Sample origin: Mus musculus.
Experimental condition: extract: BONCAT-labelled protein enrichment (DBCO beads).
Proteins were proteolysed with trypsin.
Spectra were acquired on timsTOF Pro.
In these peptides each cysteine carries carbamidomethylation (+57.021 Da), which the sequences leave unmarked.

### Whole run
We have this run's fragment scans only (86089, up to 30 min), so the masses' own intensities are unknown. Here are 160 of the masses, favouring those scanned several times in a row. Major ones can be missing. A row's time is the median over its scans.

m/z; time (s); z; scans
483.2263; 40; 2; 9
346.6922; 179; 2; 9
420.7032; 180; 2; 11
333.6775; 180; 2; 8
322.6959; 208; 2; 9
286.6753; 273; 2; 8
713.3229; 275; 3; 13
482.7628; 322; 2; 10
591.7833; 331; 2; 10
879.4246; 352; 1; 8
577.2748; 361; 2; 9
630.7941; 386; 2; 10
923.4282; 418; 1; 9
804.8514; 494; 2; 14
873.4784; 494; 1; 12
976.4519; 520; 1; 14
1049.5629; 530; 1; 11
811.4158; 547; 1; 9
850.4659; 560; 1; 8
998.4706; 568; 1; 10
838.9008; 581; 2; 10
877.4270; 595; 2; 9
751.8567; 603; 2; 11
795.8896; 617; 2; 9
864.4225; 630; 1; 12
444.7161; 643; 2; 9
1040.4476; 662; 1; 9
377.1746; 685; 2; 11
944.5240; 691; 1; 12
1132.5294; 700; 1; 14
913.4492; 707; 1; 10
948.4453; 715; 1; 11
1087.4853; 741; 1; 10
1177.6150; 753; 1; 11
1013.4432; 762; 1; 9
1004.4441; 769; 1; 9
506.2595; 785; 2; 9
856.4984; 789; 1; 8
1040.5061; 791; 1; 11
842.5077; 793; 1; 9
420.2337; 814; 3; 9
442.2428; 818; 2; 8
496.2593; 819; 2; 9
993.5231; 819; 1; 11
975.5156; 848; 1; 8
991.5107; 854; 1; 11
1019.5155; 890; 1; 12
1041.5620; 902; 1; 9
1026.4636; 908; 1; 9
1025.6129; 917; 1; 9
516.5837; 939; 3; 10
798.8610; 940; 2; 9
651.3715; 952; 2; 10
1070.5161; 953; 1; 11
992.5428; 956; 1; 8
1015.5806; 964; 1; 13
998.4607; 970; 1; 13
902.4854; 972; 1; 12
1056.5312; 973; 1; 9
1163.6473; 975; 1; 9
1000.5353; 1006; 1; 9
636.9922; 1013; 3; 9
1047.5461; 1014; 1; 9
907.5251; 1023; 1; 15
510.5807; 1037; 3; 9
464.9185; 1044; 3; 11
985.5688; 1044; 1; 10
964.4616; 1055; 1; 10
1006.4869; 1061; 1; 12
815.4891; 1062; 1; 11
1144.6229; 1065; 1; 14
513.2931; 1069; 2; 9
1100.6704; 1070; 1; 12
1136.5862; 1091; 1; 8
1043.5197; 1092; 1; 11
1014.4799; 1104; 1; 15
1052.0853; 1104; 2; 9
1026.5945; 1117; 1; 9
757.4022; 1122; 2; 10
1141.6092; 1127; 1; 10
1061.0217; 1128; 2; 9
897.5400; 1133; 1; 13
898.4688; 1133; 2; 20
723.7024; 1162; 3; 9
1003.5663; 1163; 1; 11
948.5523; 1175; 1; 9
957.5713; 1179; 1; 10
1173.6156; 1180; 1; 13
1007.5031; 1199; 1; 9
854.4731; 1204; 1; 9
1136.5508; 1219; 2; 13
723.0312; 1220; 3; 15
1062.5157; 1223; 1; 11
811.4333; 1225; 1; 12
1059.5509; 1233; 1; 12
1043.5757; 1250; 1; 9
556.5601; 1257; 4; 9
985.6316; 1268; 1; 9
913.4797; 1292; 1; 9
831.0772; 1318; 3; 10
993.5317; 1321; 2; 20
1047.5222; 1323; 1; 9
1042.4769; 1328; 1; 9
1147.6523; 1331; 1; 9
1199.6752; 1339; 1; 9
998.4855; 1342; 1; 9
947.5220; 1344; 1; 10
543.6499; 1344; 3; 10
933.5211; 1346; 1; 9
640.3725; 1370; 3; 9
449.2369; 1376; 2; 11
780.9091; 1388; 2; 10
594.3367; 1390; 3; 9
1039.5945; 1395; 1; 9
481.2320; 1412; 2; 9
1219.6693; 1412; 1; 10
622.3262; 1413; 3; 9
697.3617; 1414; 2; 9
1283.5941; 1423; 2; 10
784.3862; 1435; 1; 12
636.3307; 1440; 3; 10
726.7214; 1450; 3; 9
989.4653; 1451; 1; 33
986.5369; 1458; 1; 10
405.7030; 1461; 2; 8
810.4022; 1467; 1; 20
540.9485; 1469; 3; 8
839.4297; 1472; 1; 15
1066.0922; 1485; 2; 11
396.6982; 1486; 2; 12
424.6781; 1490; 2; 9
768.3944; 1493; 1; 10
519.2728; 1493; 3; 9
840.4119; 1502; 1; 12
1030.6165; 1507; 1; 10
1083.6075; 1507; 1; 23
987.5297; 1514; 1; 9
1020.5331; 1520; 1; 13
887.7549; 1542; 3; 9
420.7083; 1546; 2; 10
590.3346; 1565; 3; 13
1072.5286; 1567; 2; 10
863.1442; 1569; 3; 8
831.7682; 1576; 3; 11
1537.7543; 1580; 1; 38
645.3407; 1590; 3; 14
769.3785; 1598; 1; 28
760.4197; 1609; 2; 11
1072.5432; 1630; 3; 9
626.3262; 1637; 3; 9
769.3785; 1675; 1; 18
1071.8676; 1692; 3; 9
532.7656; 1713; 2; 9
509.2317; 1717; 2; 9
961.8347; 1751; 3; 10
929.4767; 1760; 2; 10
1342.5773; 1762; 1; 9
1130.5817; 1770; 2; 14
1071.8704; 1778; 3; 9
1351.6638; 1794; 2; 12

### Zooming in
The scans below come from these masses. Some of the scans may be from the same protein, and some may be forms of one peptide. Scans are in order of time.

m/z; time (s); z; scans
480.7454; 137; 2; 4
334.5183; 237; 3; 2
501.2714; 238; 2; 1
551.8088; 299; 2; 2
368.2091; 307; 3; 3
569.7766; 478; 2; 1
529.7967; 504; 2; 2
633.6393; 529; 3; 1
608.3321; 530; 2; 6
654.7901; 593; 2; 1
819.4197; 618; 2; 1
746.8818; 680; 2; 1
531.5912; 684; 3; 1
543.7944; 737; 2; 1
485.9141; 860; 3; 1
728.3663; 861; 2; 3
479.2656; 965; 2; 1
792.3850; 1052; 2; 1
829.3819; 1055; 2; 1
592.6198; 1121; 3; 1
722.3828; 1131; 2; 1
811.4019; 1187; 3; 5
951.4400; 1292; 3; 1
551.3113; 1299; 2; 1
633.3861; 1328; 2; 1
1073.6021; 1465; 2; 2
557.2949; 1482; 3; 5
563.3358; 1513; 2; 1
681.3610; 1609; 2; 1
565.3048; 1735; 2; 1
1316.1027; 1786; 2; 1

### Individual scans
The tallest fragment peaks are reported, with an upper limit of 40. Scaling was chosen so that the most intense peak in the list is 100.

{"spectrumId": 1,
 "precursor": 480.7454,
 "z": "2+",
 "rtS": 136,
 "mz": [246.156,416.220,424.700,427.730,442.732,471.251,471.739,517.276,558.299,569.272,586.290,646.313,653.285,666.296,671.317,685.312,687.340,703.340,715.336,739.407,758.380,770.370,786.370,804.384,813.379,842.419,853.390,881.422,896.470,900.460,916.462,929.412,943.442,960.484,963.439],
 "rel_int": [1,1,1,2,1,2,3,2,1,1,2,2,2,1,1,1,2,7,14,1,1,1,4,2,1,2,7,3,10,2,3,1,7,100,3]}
Possible peptides:
1) TRGEAAEAR (highly likely, 95%)
Source protein: A-kinase anchor protein 8 (Akap8, Q9DBR0)
Interpreted peaks:
y(2)	246.16
precursor-H2O++	471.74
y(5)	517.28
a(6)	558.30
b(6)-NH3	569.27
b(6)	586.29
y(6)	646.31
a(7)	687.34
y(7)	703.34
b(7)	715.34
a(8)	758.38
b(8)	786.37
y(8)-NH3	842.42
precursor	960.48

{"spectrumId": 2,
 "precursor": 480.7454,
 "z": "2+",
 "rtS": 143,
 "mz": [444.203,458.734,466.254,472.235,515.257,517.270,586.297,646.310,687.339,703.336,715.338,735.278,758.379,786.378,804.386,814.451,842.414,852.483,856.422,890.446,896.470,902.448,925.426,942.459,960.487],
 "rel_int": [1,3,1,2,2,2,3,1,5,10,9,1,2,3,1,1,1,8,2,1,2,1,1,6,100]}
Same precursor as scan 1 and at about the same time. Shared peaks include scan 1's b(6), b(7), b(8), y(5), y(6) and y(7).
Possible peptides:
1) TRGEAAEAR (almost certain, 99%)
Source protein: A-kinase anchor protein 8 (Akap8, Q9DBR0)
Interpreted peaks:
precursor-NH3++	472.24
b(5)	515.26
y(5)	517.27
b(6)	586.30
y(6)	646.31
a(7)	687.34
y(7)	703.34
b(7)	715.34
a(8)	758.38
b(8)	786.38
y(8)-NH3	842.41
precursor	960.49

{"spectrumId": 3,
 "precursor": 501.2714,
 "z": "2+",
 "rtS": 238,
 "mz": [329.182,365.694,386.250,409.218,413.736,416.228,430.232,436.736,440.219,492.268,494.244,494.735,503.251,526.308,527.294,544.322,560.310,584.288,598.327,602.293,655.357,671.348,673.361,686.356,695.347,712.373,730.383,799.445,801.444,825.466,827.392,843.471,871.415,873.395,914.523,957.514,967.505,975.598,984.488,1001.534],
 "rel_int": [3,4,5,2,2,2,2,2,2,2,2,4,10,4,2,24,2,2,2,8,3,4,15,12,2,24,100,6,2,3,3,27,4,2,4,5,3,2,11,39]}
Possible peptides:
1) SALQSVSGPR (almost certain, 98%)
Source protein: Unc13a protein (Unc13a, Q6PE14)
Interpreted peaks:
y(7)++	365.69
y(8)-NH3++	413.74
y(4)	416.23
precursor-H2O++	492.27
b(7)-H2O	655.36
b(7)	673.36
b(8)-H2O	712.37
b(8)	730.38
y(8)-H2O	825.47
y(8)	843.47
y(9)	914.52

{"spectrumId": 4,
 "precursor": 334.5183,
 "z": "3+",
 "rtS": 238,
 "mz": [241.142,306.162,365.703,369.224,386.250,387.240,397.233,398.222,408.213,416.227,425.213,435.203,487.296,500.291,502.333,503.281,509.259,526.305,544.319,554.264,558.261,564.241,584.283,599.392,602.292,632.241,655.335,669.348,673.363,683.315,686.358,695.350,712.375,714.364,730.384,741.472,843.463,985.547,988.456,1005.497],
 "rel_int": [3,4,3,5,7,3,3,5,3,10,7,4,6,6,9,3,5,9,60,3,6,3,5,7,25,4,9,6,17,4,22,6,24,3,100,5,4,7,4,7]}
Possible peptides:
1) AVSKEASGPR (about even, 45%)
2) SALQSVSGPR (less likely, 15%)
More than one sequence is compatible with the scan.
Interpreted peaks for the leading candidate:
y(4)-H2O	398.22
y(4)	416.23
b(7)-H2O	655.34
b(7)	673.36
b(8)-H2O	712.38
b(8)	730.38

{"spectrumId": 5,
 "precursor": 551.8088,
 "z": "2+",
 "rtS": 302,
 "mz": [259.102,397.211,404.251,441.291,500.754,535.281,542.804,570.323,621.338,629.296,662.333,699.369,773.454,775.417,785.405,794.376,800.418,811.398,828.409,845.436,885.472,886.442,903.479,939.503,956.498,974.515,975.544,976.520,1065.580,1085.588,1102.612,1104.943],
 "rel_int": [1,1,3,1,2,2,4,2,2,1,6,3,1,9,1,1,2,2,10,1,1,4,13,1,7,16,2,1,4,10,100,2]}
Possible peptides:
1) KAQIEEEKK (almost certain, 99%)
Source protein: N-alpha-acetyltransferase 15, NatA auxiliary subunit (Naa15, Q80UM3)
Interpreted peaks:
y(3)	404.25
precursor-H2O++	542.80
b(5)	570.32
y(5)	662.33
b(6)	699.37
y(6)	775.42
a(7)	800.42
b(7)	828.41
y(7)-H2O	885.47
y(7)-NH3	886.44
y(7)	903.48
b(8)	956.50
y(8)	974.52
precursor	1102.61

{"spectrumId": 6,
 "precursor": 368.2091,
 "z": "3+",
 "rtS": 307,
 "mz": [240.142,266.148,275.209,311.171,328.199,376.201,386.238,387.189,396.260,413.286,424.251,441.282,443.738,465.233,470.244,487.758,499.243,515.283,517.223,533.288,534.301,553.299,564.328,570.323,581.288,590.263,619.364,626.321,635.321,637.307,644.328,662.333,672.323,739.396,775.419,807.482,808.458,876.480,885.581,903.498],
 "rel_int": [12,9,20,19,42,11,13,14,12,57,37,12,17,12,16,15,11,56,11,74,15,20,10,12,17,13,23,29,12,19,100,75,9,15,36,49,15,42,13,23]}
Same neutral mass as scan 5, in a different charge state and at about the same time. Recurring here: scan 5's b(5), y(5) and y(6).
Possible peptides:
1) KAQIEEEKK (almost certain, 99%)
Source protein: N-alpha-acetyltransferase 15, NatA auxiliary subunit (Naa15, Q80UM3)
Interpreted peaks:
y(2)	275.21
b(3)-NH3	311.17
b(3)	328.20
y(3)-H2O	386.24
int(EEK)	387.19
a(4)	413.29
b(4)-NH3	424.25
b(4)	441.28
y(7)-NH3++	443.74
b(8)-NH3++	470.24
y(8)++	487.76
y(4)-H2O	515.28
y(4)	533.29
b(5)-NH3	553.30
b(5)	570.32
y(5)-H2O	644.33
y(5)	662.33
y(6)	775.42

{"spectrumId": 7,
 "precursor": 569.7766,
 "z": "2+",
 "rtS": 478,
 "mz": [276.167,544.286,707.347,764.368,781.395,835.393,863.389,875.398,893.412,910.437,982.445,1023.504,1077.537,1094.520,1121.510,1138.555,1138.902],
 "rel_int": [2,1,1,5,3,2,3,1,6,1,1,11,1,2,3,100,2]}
Possible peptides:
1) DLEGYRETR (almost certain, 99%)
Source protein: N-alpha-acetyltransferase 15, NatA auxiliary subunit (Naa15, Q80UM3) (or a close relative)
Interpreted peaks:
y(2)	276.17
y(4)-NH3	544.29
y(5)-NH3	707.35
y(6)-NH3	764.37
y(6)	781.40
a(7)	835.39
b(7)	863.39
y(7)-NH3	893.41
y(7)	910.44
precursor	1138.56

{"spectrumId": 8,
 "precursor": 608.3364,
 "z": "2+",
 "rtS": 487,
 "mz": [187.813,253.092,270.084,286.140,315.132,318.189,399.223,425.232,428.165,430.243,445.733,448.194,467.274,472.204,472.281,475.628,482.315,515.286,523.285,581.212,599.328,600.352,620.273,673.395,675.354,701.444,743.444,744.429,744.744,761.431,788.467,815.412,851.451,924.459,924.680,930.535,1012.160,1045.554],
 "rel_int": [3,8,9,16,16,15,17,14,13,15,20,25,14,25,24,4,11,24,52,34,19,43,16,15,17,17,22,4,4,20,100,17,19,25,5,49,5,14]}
Possible peptides:
1) LGDAASTKPSIR (highly likely, 90%)
Source protein: Coiled-coil domain-containing protein 85C (Ccdc85c, E9Q6B2)
Interpreted peaks:
b(3)	286.14
int(GDAA)	315.13
y(4)	472.28
y(10)++	523.29
precursor-H2O++	599.33
y(6)	701.44
y(7)	788.47
y(9)	930.54
y(10)	1045.55

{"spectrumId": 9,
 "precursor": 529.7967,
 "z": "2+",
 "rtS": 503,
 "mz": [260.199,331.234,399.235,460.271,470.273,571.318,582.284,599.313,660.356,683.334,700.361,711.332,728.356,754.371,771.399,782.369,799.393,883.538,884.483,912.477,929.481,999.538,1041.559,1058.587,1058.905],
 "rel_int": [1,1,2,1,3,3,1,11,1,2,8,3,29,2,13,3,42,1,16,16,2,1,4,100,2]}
Possible peptides:
1) RIEAEEAIK (almost certain, 99%)
Source protein: ELAV-like protein 4 (Elavl4, Q61701) (or a close relative)
Interpreted peaks:
y(2)	260.20
y(3)	331.23
b(3)	399.24
y(4)	460.27
b(4)	470.27
a(5)	571.32
b(5)-NH3	582.28
b(5)	599.31
y(6)	660.36
a(6)	700.36
b(6)-NH3	711.33
b(6)	728.36
a(7)	771.40
b(7)-NH3	782.37
b(7)	799.39
a(8)	884.48
b(8)	912.48
precursor	1058.59

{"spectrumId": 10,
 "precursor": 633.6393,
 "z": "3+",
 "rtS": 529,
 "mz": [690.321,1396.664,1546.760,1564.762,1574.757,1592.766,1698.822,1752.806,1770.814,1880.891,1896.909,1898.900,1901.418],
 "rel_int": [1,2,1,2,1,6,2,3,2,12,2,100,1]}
Possible peptides:
1) EAEEENRDRIPGPVCK (highly likely, 90%)
Source protein: Ribosome biogenesis protein BRX1 homolog (Brix1, Q9DCA5)
Interpreted peaks:
b(12)-NH3++	690.32
b(12)	1396.66
a(14)	1564.76
b(14)-H2O	1574.76
b(14)	1592.77
y(14)	1698.82
b(15)	1752.81
precursor	1898.90

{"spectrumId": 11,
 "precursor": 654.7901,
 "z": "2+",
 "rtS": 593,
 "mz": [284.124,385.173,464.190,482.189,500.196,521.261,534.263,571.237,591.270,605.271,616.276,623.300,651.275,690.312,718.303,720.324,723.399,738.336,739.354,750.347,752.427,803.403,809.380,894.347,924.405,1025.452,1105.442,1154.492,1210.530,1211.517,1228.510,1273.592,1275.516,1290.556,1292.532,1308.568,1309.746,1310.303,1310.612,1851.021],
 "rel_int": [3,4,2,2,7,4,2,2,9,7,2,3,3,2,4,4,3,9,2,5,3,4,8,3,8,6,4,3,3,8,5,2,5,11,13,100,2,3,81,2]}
Possible peptides:
1) PGETDAFGNSEGK (almost certain, 99%)
Source protein: Glutaminase kidney isoform, mitochondrial (Gls, D3Z7P3)
Interpreted peaks:
b(3)	284.12
b(4)	385.17
b(5)-H2O	482.19
b(5)	500.20
b(6)	571.24
y(6)	591.27
a(7)	690.31
b(7)	718.30
y(7)-H2O	720.32
y(7)	738.34
y(8)	809.38
y(9)	924.41
y(10)	1025.45
b(11)	1105.44
y(11)	1154.49
y(12)	1211.52
precursor	1308.57

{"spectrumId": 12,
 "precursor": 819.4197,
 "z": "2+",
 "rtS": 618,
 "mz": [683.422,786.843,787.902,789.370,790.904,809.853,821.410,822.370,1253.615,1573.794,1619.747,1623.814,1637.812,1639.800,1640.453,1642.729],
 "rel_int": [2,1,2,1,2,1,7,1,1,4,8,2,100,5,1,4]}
Possible peptides:
1) [Gln->pyro-Glu]-QQNQESEKPLQVAR (about even, 60%)
Source protein: Myeloid differentiation primary response protein MyD88 (Myd88, P22366), if the peptide is right
Interpreted peaks:
y(6)	683.42

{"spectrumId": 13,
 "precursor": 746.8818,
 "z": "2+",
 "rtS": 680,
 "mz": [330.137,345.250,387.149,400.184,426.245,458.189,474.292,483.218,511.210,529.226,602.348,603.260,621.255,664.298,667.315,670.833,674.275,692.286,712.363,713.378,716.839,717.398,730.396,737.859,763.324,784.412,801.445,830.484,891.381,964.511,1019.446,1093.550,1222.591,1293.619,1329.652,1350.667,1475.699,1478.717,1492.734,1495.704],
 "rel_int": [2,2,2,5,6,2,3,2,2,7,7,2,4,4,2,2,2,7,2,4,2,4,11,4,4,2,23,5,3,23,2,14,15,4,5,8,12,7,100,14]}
Possible peptides:
1) YNGDNVIYKPPGR (highly likely, 90%)
Source protein: Endoplasmic reticulum resident protein 44 (Erp44, Q9D1Q6)
Interpreted peaks:
y(4)	426.25
y(6)	717.40
y(7)	830.48

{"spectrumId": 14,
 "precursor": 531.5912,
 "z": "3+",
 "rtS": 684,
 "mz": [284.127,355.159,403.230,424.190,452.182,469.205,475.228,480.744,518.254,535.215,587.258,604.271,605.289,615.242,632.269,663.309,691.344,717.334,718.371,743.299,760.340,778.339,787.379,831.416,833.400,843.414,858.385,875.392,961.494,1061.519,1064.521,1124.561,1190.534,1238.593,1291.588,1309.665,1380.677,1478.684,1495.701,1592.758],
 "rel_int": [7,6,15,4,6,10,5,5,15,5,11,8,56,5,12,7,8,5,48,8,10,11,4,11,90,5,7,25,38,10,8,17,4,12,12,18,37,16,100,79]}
Possible peptides:
1) PDAANYKDISDVER (almost certain, 99%)
Source protein: Inorganic pyrophosphatase (Ppa1, Q9D819)
Interpreted peaks:
b(3)	284.13
b(4)	355.16
y(3)	403.23
b(5)-NH3	452.18
b(5)	469.21
y(4)	518.25
b(11)-NH3++	587.26
a(6)	604.27
y(5)	605.29
b(6)-NH3	615.24
b(6)	632.27
y(6)	718.37
y(7)	833.40
b(8)	875.39
y(8)	961.49
y(9)	1124.56
b(11)	1190.53
y(10)	1238.59
y(12)	1380.68
y(13)-NH3	1478.68
y(13)	1495.70
precursor	1592.76

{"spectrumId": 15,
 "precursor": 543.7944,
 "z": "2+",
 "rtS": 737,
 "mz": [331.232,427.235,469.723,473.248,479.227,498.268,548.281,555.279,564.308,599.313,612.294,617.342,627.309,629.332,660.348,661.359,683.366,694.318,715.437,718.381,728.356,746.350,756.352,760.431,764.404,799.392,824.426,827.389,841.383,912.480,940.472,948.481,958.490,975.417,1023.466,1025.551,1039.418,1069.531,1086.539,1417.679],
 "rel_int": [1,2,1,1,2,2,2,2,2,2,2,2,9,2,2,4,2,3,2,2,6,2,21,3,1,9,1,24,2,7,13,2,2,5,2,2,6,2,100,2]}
Possible peptides:
1) [Formyl]-RIEAEEAIK (about even, 40%)
Source protein: ELAV-like protein 4 (Elavl4, Q61701) (or a close relative), if the peptide is right
Interpreted peaks:
y(3)	331.23
b(3)	427.24
b(4)	498.27
a(5)	599.31
b(5)	627.31
y(6)	660.35
a(6)	728.36
b(6)	756.35
a(7)	799.39
b(7)	827.39
a(8)	912.48
b(8)	940.47

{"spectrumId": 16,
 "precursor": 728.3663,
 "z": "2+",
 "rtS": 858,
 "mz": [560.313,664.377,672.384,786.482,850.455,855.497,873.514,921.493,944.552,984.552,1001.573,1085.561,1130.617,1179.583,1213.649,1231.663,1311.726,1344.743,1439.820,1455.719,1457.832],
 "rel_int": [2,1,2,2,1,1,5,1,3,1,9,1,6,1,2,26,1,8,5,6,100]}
Possible peptides:
1) IYEEAWTKYPR (highly likely, 90%)
Source protein: N-alpha-acetyltransferase 15, NatA auxiliary subunit (Naa15, Q80UM3)
Interpreted peaks:
y(5)	664.38
y(6)	850.46
y(7)	921.49
y(9)	1179.58
precursor	1455.72

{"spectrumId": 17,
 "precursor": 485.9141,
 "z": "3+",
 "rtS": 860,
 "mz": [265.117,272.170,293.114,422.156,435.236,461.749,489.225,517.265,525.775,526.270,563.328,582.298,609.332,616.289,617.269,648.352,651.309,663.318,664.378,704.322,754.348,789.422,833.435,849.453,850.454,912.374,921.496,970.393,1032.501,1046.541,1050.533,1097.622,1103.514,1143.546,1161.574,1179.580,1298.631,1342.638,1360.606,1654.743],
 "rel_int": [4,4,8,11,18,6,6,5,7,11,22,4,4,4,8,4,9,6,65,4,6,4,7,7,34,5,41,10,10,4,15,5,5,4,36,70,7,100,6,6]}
The same neutral mass as scan 16, in a different charge state and at about the same time. Recurring here: that scan's y(5), y(6), y(7) and y(9).
Possible peptides:
1) IYEEAWTKYPR (almost certain, 99%)
Source protein: N-alpha-acetyltransferase 15, NatA auxiliary subunit (Naa15, Q80UM3)
Interpreted peaks:
int(YE-CO)	265.12
y(2)	272.17
int(YE)	293.11
int(YEE)	422.16
y(3)	435.24
y(8)-NH3++	517.27
y(8)++	525.78
y(4)	563.33
y(10)-NH3++	663.32
y(5)	664.38
y(6)-NH3	833.44
y(6)	850.45
y(7)	921.50
y(8)	1050.53
y(9)-H2O	1161.57
y(9)	1179.58
y(10)	1342.64

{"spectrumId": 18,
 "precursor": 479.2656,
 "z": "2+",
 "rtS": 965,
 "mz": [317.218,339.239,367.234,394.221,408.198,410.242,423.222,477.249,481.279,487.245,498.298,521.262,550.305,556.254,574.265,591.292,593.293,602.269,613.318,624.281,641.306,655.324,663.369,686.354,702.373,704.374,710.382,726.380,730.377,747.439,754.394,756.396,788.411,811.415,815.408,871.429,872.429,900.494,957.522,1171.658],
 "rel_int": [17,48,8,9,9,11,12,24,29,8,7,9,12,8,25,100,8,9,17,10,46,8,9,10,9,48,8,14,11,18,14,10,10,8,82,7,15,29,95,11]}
Possible peptides:
1) GLT[Dehydrated]LNCLGK (highly likely, 85%)
Source protein: N-alpha-acetyltransferase 15, NatA auxiliary subunit (Naa15, Q80UM3)
Interpreted peaks:
y(3)	317.22
a(4)	339.24
b(4)	367.23
y(4)	477.25
b(5)	481.28
y(5)-NH3	574.27
y(5)	591.29
b(6)-NH3	624.28
b(6)	641.31
y(6)	704.37
b(7)	754.39
b(8)	811.42
y(8)	900.49
precursor	957.52

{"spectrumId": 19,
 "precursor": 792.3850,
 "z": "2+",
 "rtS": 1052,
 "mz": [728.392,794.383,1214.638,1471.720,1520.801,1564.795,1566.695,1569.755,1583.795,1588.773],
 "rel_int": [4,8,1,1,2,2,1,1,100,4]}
Possible peptides: unknown

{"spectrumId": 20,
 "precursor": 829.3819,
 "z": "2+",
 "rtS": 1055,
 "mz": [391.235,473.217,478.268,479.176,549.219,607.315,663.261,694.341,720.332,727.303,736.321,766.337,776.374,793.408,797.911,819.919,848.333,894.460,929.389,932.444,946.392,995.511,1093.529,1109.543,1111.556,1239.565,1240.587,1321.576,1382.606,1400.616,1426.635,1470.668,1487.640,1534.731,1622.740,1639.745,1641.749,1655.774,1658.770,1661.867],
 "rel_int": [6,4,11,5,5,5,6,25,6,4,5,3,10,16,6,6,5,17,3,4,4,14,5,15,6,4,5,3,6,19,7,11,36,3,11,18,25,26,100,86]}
Possible peptides:
1) GISCMNTTVSESPFK (almost certain, 99%)
Source protein: Inorganic pyrophosphatase (Ppa1, Q9D819)
Interpreted peaks:
y(3)	391.24
y(4)	478.27
b(5)	549.22
y(5)	607.32
b(6)	663.26
y(6)	694.34
y(7)-NH3	776.37
y(7)	793.41
b(8)-NH3	848.33
y(8)	894.46
y(9)	995.51
y(10)	1109.54
y(11)	1240.59
y(12)-H2O	1382.61
y(12)	1400.62
y(13)	1487.64

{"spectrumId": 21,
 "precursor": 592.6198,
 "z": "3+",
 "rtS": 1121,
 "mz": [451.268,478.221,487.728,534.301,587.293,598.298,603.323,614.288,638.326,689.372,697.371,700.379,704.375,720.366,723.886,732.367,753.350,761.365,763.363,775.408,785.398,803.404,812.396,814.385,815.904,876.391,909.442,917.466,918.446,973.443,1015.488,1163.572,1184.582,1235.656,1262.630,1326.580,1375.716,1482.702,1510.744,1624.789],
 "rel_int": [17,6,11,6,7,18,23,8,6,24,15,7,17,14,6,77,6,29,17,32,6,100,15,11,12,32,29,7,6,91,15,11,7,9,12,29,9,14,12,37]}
Possible peptides:
1) GLRFEEAPDYM[Oxidation]YLR (almost certain, 99%)
Source protein: Casein kinase I isoform alpha (Csnk1a1, Q8BK63)
Interpreted peaks:
y(3)	451.27
y(7)-H2O++	478.22
y(4)-CH4SO	534.30
y(4)	598.30
b(5)	603.32
y(5)-CH4SO	697.37
a(6)	704.38
b(6)	732.37
y(5)	761.37
a(7)	775.41
b(7)-H2O	785.40
b(7)	803.40
y(6)-CH4SO	812.40
y(6)	876.39
y(7)-CH4SO	909.44
y(7)	973.44
b(9)	1015.49

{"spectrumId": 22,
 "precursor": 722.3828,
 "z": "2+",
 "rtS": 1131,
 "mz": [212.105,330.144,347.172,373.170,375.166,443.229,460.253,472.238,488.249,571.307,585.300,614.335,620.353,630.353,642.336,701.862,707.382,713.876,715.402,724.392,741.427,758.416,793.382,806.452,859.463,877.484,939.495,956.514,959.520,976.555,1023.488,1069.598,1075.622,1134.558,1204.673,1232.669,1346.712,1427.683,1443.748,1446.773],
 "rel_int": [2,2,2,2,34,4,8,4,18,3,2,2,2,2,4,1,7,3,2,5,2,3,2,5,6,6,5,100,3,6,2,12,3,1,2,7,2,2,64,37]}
Possible peptides:
1) PNYIPTQQDVLR (almost certain, 99%)
Source protein: Guanine nucleotide-binding protein G(i) subunit alpha-1 (Gnai1, B2RSH2)
Interpreted peaks:
b(2)	212.11
a(3)	347.17
b(3)	375.17
a(4)	460.25
b(4)	488.25
b(5)	585.30
y(5)	630.35
precursor-NH3++	713.88
y(6)	758.42
y(7)	859.46
y(8)-NH3	939.50
y(8)	956.51
y(9)	1069.60
y(10)	1232.67
y(11)	1346.71

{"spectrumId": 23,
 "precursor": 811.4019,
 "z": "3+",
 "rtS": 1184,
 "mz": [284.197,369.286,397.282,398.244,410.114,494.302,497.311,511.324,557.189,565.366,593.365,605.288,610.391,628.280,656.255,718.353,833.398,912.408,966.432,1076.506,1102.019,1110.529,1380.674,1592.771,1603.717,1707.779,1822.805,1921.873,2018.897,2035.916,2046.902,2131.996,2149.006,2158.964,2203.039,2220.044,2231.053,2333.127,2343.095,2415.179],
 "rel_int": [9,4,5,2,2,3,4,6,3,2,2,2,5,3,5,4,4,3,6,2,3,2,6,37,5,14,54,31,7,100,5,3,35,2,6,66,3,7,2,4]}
Relative to scan 14, this peptide measures about 839.43 Da heavier. Recurring here: scan 14's y(5), y(7) and y(12).
Possible peptides:
1) VIAINVDDPDAANYKDISDVER (almost certain, 99%)
Source protein: Inorganic pyrophosphatase (Ppa1, Q9D819)
Interpreted peaks:
b(3)	284.20
a(4)	369.29
b(4)	397.28
b(5)-NH3	494.30
b(5)	511.32
b(6)-NH3	593.37
y(5)	605.29
b(6)	610.39
y(7)	833.40
y(20)-NH3++	1102.02
y(20)++	1110.53
y(12)	1380.67
y(14)	1592.77
y(15)	1707.78
y(16)	1822.81
y(17)	1921.87
y(18)-NH3	2018.90
y(18)	2035.92
y(19)-NH3	2132.00
y(19)	2149.01
y(20)	2220.04
y(21)	2333.13

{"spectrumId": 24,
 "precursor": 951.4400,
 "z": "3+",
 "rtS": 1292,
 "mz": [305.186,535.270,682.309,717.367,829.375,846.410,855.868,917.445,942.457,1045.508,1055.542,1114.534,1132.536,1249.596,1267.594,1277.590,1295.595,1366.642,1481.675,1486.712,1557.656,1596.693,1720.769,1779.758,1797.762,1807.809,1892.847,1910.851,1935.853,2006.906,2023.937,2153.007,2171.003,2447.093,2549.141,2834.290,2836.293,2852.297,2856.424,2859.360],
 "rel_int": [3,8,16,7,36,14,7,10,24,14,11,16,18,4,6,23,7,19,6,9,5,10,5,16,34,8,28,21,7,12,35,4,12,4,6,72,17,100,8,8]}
Possible peptides:
1) RAVDFQEAQSYADDNSLLFM[Oxidation]ETSAK (almost certain, 99%)
Source protein: Ras-related protein Rab-5A (Rab5a, Q9CQD1)
Interpreted peaks:
y(3)	305.19
y(5)	535.27
y(6)	682.31
b(6)	717.37
y(7)	829.38
b(7)	846.41
b(15)++	855.87
b(8)	917.45
y(8)	942.46
b(9)	1045.51
y(9)	1055.54
b(10)-H2O	1114.53
b(10)	1132.54
b(11)-H2O	1277.59
b(11)	1295.60
b(12)	1366.64
b(13)	1481.68
b(14)	1596.69
y(15)	1720.77
b(16)-H2O	1779.76
b(16)	1797.76
y(16)	1807.81
b(17)-H2O	1892.85
b(17)	1910.85
y(17)	1935.85
y(18)	2006.91
b(18)	2023.94
b(19)-H2O	2153.01
b(19)	2171.00
b(21)	2447.09
precursor	2852.30

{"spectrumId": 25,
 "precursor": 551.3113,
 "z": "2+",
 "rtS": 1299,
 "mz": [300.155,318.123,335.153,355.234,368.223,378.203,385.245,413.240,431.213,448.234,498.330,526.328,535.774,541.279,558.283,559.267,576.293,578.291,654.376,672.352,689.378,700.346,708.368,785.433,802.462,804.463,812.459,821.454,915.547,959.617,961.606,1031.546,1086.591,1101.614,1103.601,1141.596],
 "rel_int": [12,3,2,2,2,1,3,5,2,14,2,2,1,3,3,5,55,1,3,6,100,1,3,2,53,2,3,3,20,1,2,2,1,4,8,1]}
Possible peptides:
1) GELLLQLCR (almost certain, 99%)
Source protein: N-alpha-acetyltransferase 15, NatA auxiliary subunit (Naa15, Q80UM3)
Interpreted peaks:
b(3)	300.16
y(2)-NH3	318.12
y(2)	335.15
int(LLQ)	355.23
a(4)	385.25
b(4)	413.24
y(3)	448.23
a(5)	498.33
b(5)	526.33
y(4)-H2O	558.28
y(4)-NH3	559.27
y(4)	576.29
y(5)-NH3	672.35
y(5)	689.38
y(6)-NH3	785.43
y(6)	802.46
y(7)	915.55
precursor	1101.61

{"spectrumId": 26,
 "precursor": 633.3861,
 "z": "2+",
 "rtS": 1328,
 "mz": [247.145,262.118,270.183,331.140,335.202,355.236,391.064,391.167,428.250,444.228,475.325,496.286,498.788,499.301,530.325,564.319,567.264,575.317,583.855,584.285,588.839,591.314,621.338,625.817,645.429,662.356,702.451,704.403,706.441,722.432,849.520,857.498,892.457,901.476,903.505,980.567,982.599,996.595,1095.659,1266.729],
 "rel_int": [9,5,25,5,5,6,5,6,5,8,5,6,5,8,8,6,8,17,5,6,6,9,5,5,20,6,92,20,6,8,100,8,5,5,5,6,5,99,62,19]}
Possible peptides:
1) VAVFFGGLSIKK (almost certain, 99%)
Source protein: Spliceosome RNA helicase Ddx39b (Ddx39b, Q9Z1N5)
Interpreted peaks:
int(VF)	247.15
int(FGG)	262.12
b(3)	270.18
y(4)	475.33
b(5)	564.32
y(11)++	583.86
b(6)	621.34
y(6)	645.43
y(7)	702.45
y(8)	849.52
y(9)	996.60
y(10)	1095.66

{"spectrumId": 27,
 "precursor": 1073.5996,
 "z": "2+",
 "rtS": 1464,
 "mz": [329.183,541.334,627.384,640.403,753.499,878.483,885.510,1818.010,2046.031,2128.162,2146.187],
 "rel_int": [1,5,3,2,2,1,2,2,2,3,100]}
Possible peptides:
1) SLQLVVLDADTINHPAQLAK (highly likely, 90%)
Source protein: Voltage-dependent L-type calcium channel subunit beta-3 (Cacnb3, P54285)
Interpreted peaks:
b(3)	329.18
b(5)	541.33
y(6)	627.38
b(6)	640.40
y(8)	878.48
y(17)	1818.01
precursor	2146.19

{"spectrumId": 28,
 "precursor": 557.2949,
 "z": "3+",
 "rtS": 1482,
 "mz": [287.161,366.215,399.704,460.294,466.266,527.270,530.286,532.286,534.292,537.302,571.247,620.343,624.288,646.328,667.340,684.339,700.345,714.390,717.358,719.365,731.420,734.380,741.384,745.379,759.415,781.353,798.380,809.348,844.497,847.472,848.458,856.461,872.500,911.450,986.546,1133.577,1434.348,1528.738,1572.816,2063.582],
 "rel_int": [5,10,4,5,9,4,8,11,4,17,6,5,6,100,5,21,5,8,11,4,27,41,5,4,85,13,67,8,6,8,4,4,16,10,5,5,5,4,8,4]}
Possible peptides:
1) FRLDNLLNM[Oxidation]AYGVK (almost certain, 99%)
Source protein: ELAV-like protein 4 (Elavl4, Q61701) (or a close relative)
Interpreted peaks:
y(4)	466.27
b(4)	532.29
y(5)	537.30
y(6)-CH4SO	620.34
b(5)	646.33
y(6)	684.34
a(6)	731.42
y(7)-CH4SO	734.38
b(6)	759.42
y(7)-NH3	781.35
y(7)	798.38
y(8)-CH4SO	847.47
b(7)	872.50
b(8)	986.55
b(9)	1133.58

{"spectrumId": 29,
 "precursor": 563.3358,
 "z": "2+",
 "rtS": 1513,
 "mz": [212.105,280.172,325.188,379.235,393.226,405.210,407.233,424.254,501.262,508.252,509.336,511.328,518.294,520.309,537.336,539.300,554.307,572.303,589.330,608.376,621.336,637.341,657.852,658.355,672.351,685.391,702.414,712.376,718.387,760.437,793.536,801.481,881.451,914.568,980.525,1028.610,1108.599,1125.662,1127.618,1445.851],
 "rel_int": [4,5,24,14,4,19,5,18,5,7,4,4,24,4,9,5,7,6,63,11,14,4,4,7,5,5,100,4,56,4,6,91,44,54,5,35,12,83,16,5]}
Possible peptides:
1) PNIVIALSGNK (almost certain, 99%)
Source protein: Ras-related protein Rab-5A (Rab5a, Q9CQD1)
Interpreted peaks:
b(2)	212.11
b(3)	325.19
y(4)	405.21
b(4)-NH3	407.23
b(4)	424.25
y(5)-NH3	501.26
y(5)	518.29
b(5)-NH3	520.31
b(5)	537.34
y(6)-NH3	572.30
y(6)	589.33
b(6)	608.38
y(7)-NH3	685.39
y(7)	702.41
y(8)	801.48
y(9)	914.57
y(10)	1028.61
precursor	1125.66

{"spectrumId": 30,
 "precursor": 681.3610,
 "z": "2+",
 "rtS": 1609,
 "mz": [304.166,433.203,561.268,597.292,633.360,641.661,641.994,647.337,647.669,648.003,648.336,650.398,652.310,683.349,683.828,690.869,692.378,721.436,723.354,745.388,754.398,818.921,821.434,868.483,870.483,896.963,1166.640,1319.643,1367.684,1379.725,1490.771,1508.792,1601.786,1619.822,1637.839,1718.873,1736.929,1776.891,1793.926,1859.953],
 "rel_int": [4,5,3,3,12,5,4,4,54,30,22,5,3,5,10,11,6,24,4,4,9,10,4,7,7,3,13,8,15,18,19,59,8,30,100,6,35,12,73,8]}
Possible peptides: unidentified

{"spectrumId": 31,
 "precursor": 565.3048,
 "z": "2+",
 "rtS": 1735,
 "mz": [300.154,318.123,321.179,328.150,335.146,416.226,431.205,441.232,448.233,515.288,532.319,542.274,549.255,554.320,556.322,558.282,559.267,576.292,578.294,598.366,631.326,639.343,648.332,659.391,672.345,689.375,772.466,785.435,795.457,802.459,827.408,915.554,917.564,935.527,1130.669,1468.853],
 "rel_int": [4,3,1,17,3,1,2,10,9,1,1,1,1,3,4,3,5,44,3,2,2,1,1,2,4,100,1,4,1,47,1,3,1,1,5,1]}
Against scan 25, this peptide measures about 27.99 Da heavier. The peaks in common include scan 25's y(2), y(3), y(4), y(5), y(6) and y(7). Shifted by that mass: scan 25's b(3) to 328.15, b(4) to 441.23, b(5) to 554.32.
Possible peptides:
1) [Formyl]-GELLLQLCR (highly likely, 90%)
Source protein: N-alpha-acetyltransferase 15, NatA auxiliary subunit (Naa15, Q80UM3)
Interpreted peaks:
a(3)	300.15
y(2)-NH3	318.12
b(3)	328.15
y(2)	335.15
y(3)-NH3	431.21
b(4)	441.23
y(3)	448.23
b(5)	554.32
y(4)-H2O	558.28
y(4)-NH3	559.27
y(4)	576.29
y(5)-NH3	672.35
y(5)	689.38
y(6)-NH3	785.44
b(7)	795.46
y(6)	802.46
y(7)	915.55

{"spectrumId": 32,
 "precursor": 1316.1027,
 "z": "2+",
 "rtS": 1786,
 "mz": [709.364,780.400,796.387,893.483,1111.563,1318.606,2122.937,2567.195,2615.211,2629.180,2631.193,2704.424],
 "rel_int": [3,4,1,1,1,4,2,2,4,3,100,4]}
Possible peptides:
1) GFGFVTM[Oxidation]TNYDEAAM[Oxidation]AIASLNGYR (about even, 60%)
Source protein: ELAV-like protein 4 (Elavl4, Q61701) (or a close relative), if the peptide is right
Interpreted peaks:
y(6)	709.36
y(7)	780.40
y(8)	893.48
y(10)	1111.56
b(20)	2122.94
precursor	2631.19

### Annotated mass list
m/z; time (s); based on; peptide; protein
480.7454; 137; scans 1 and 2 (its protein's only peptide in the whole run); TRGEAAEAR; Akap8 (rests on one peptide)
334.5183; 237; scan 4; AVSKEASGPR (only a guess); -
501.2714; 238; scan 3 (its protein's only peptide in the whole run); SALQSVSGPR; Unc13a (rests on one peptide)
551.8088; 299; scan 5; KAQIEEEKK; Naa15
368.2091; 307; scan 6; KAQIEEEKK; Naa15
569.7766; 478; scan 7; DLEGYRETR; Naa15 (or a close relative)
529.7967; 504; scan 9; RIEAEEAIK; Elavl4 (or a close relative)
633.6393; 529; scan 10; EAEEENRDRIPGPVCK; Brix1
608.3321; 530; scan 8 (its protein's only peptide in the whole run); LGDAASTKPSIR; Ccdc85c (rests on one peptide)
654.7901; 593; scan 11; PGETDAFGNSEGK; Gls
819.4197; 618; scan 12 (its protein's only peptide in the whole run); [Gln->pyro-Glu]-QQNQESEKPLQVAR (uncertain); Myd88, if the peptide is right (rests on one peptide)
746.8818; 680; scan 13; YNGDNVIYKPPGR; Erp44
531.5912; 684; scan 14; PDAANYKDISDVER; Ppa1
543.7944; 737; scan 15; [Formyl]-RIEAEEAIK (only a guess); Elavl4 (or a close relative), if the peptide is right
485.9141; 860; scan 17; IYEEAWTKYPR; Naa15
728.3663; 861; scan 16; IYEEAWTKYPR; Naa15
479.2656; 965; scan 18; GLT[Dehydrated]LNCLGK; Naa15
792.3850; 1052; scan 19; unknown; -
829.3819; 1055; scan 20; GISCMNTTVSESPFK; Ppa1
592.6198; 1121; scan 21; GLRFEEAPDYM[Oxidation]YLR; Csnk1a1
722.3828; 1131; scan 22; PNYIPTQQDVLR; Gnai1
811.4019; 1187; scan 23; VIAINVDDPDAANYKDISDVER; Ppa1
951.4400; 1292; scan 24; RAVDFQEAQSYADDNSLLFM[Oxidation]ETSAK; Rab5a
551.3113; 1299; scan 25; GELLLQLCR; Naa15
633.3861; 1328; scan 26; VAVFFGGLSIKK; Ddx39b
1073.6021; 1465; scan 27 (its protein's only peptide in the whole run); SLQLVVLDADTINHPAQLAK; Cacnb3 (rests on one peptide)
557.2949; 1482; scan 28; FRLDNLLNM[Oxidation]AYGVK; Elavl4 (or a close relative)
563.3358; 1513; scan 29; PNIVIALSGNK; Rab5a
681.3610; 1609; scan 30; unknown; -
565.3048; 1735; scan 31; [Formyl]-GELLLQLCR; Naa15
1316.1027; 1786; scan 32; GFGFVTM[Oxidation]TNYDEAAM[Oxidation]AIASLNGYR (uncertain); Elavl4 (or a close relative), if the peptide is right

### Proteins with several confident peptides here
- Scans 5, 6, 7, 16, 17, 18, 25 and 31: 5 peptides of N-alpha-acetyltransferase 15, NatA auxiliary subunit (Naa15, Q80UM3). These scans cover residues 53-61, 129-137, 231-239, 279-289 and 605-613 of its 865 residues. 1 of the peptides could also come from a close relative.
- Scans 9 and 28: 2 peptides of ELAV-like protein 4 (Elavl4, Q61701). These scans cover residues 188-196 and 249-262 of its 385 residues. Each could also come from a close relative. Scans 15 and 32 may belong here too.
- Scans 14, 20 and 23: 3 peptides of Inorganic pyrophosphatase (Ppa1, Q9D819). These scans cover residues 156-177 and 239-253 of its 289 residues.
- Scans 24 and 29: 2 peptides of Ras-related protein Rab-5A (Rab5a, Q9CQD1). These scans cover residues 124-134 and 141-165 of its 215 residues.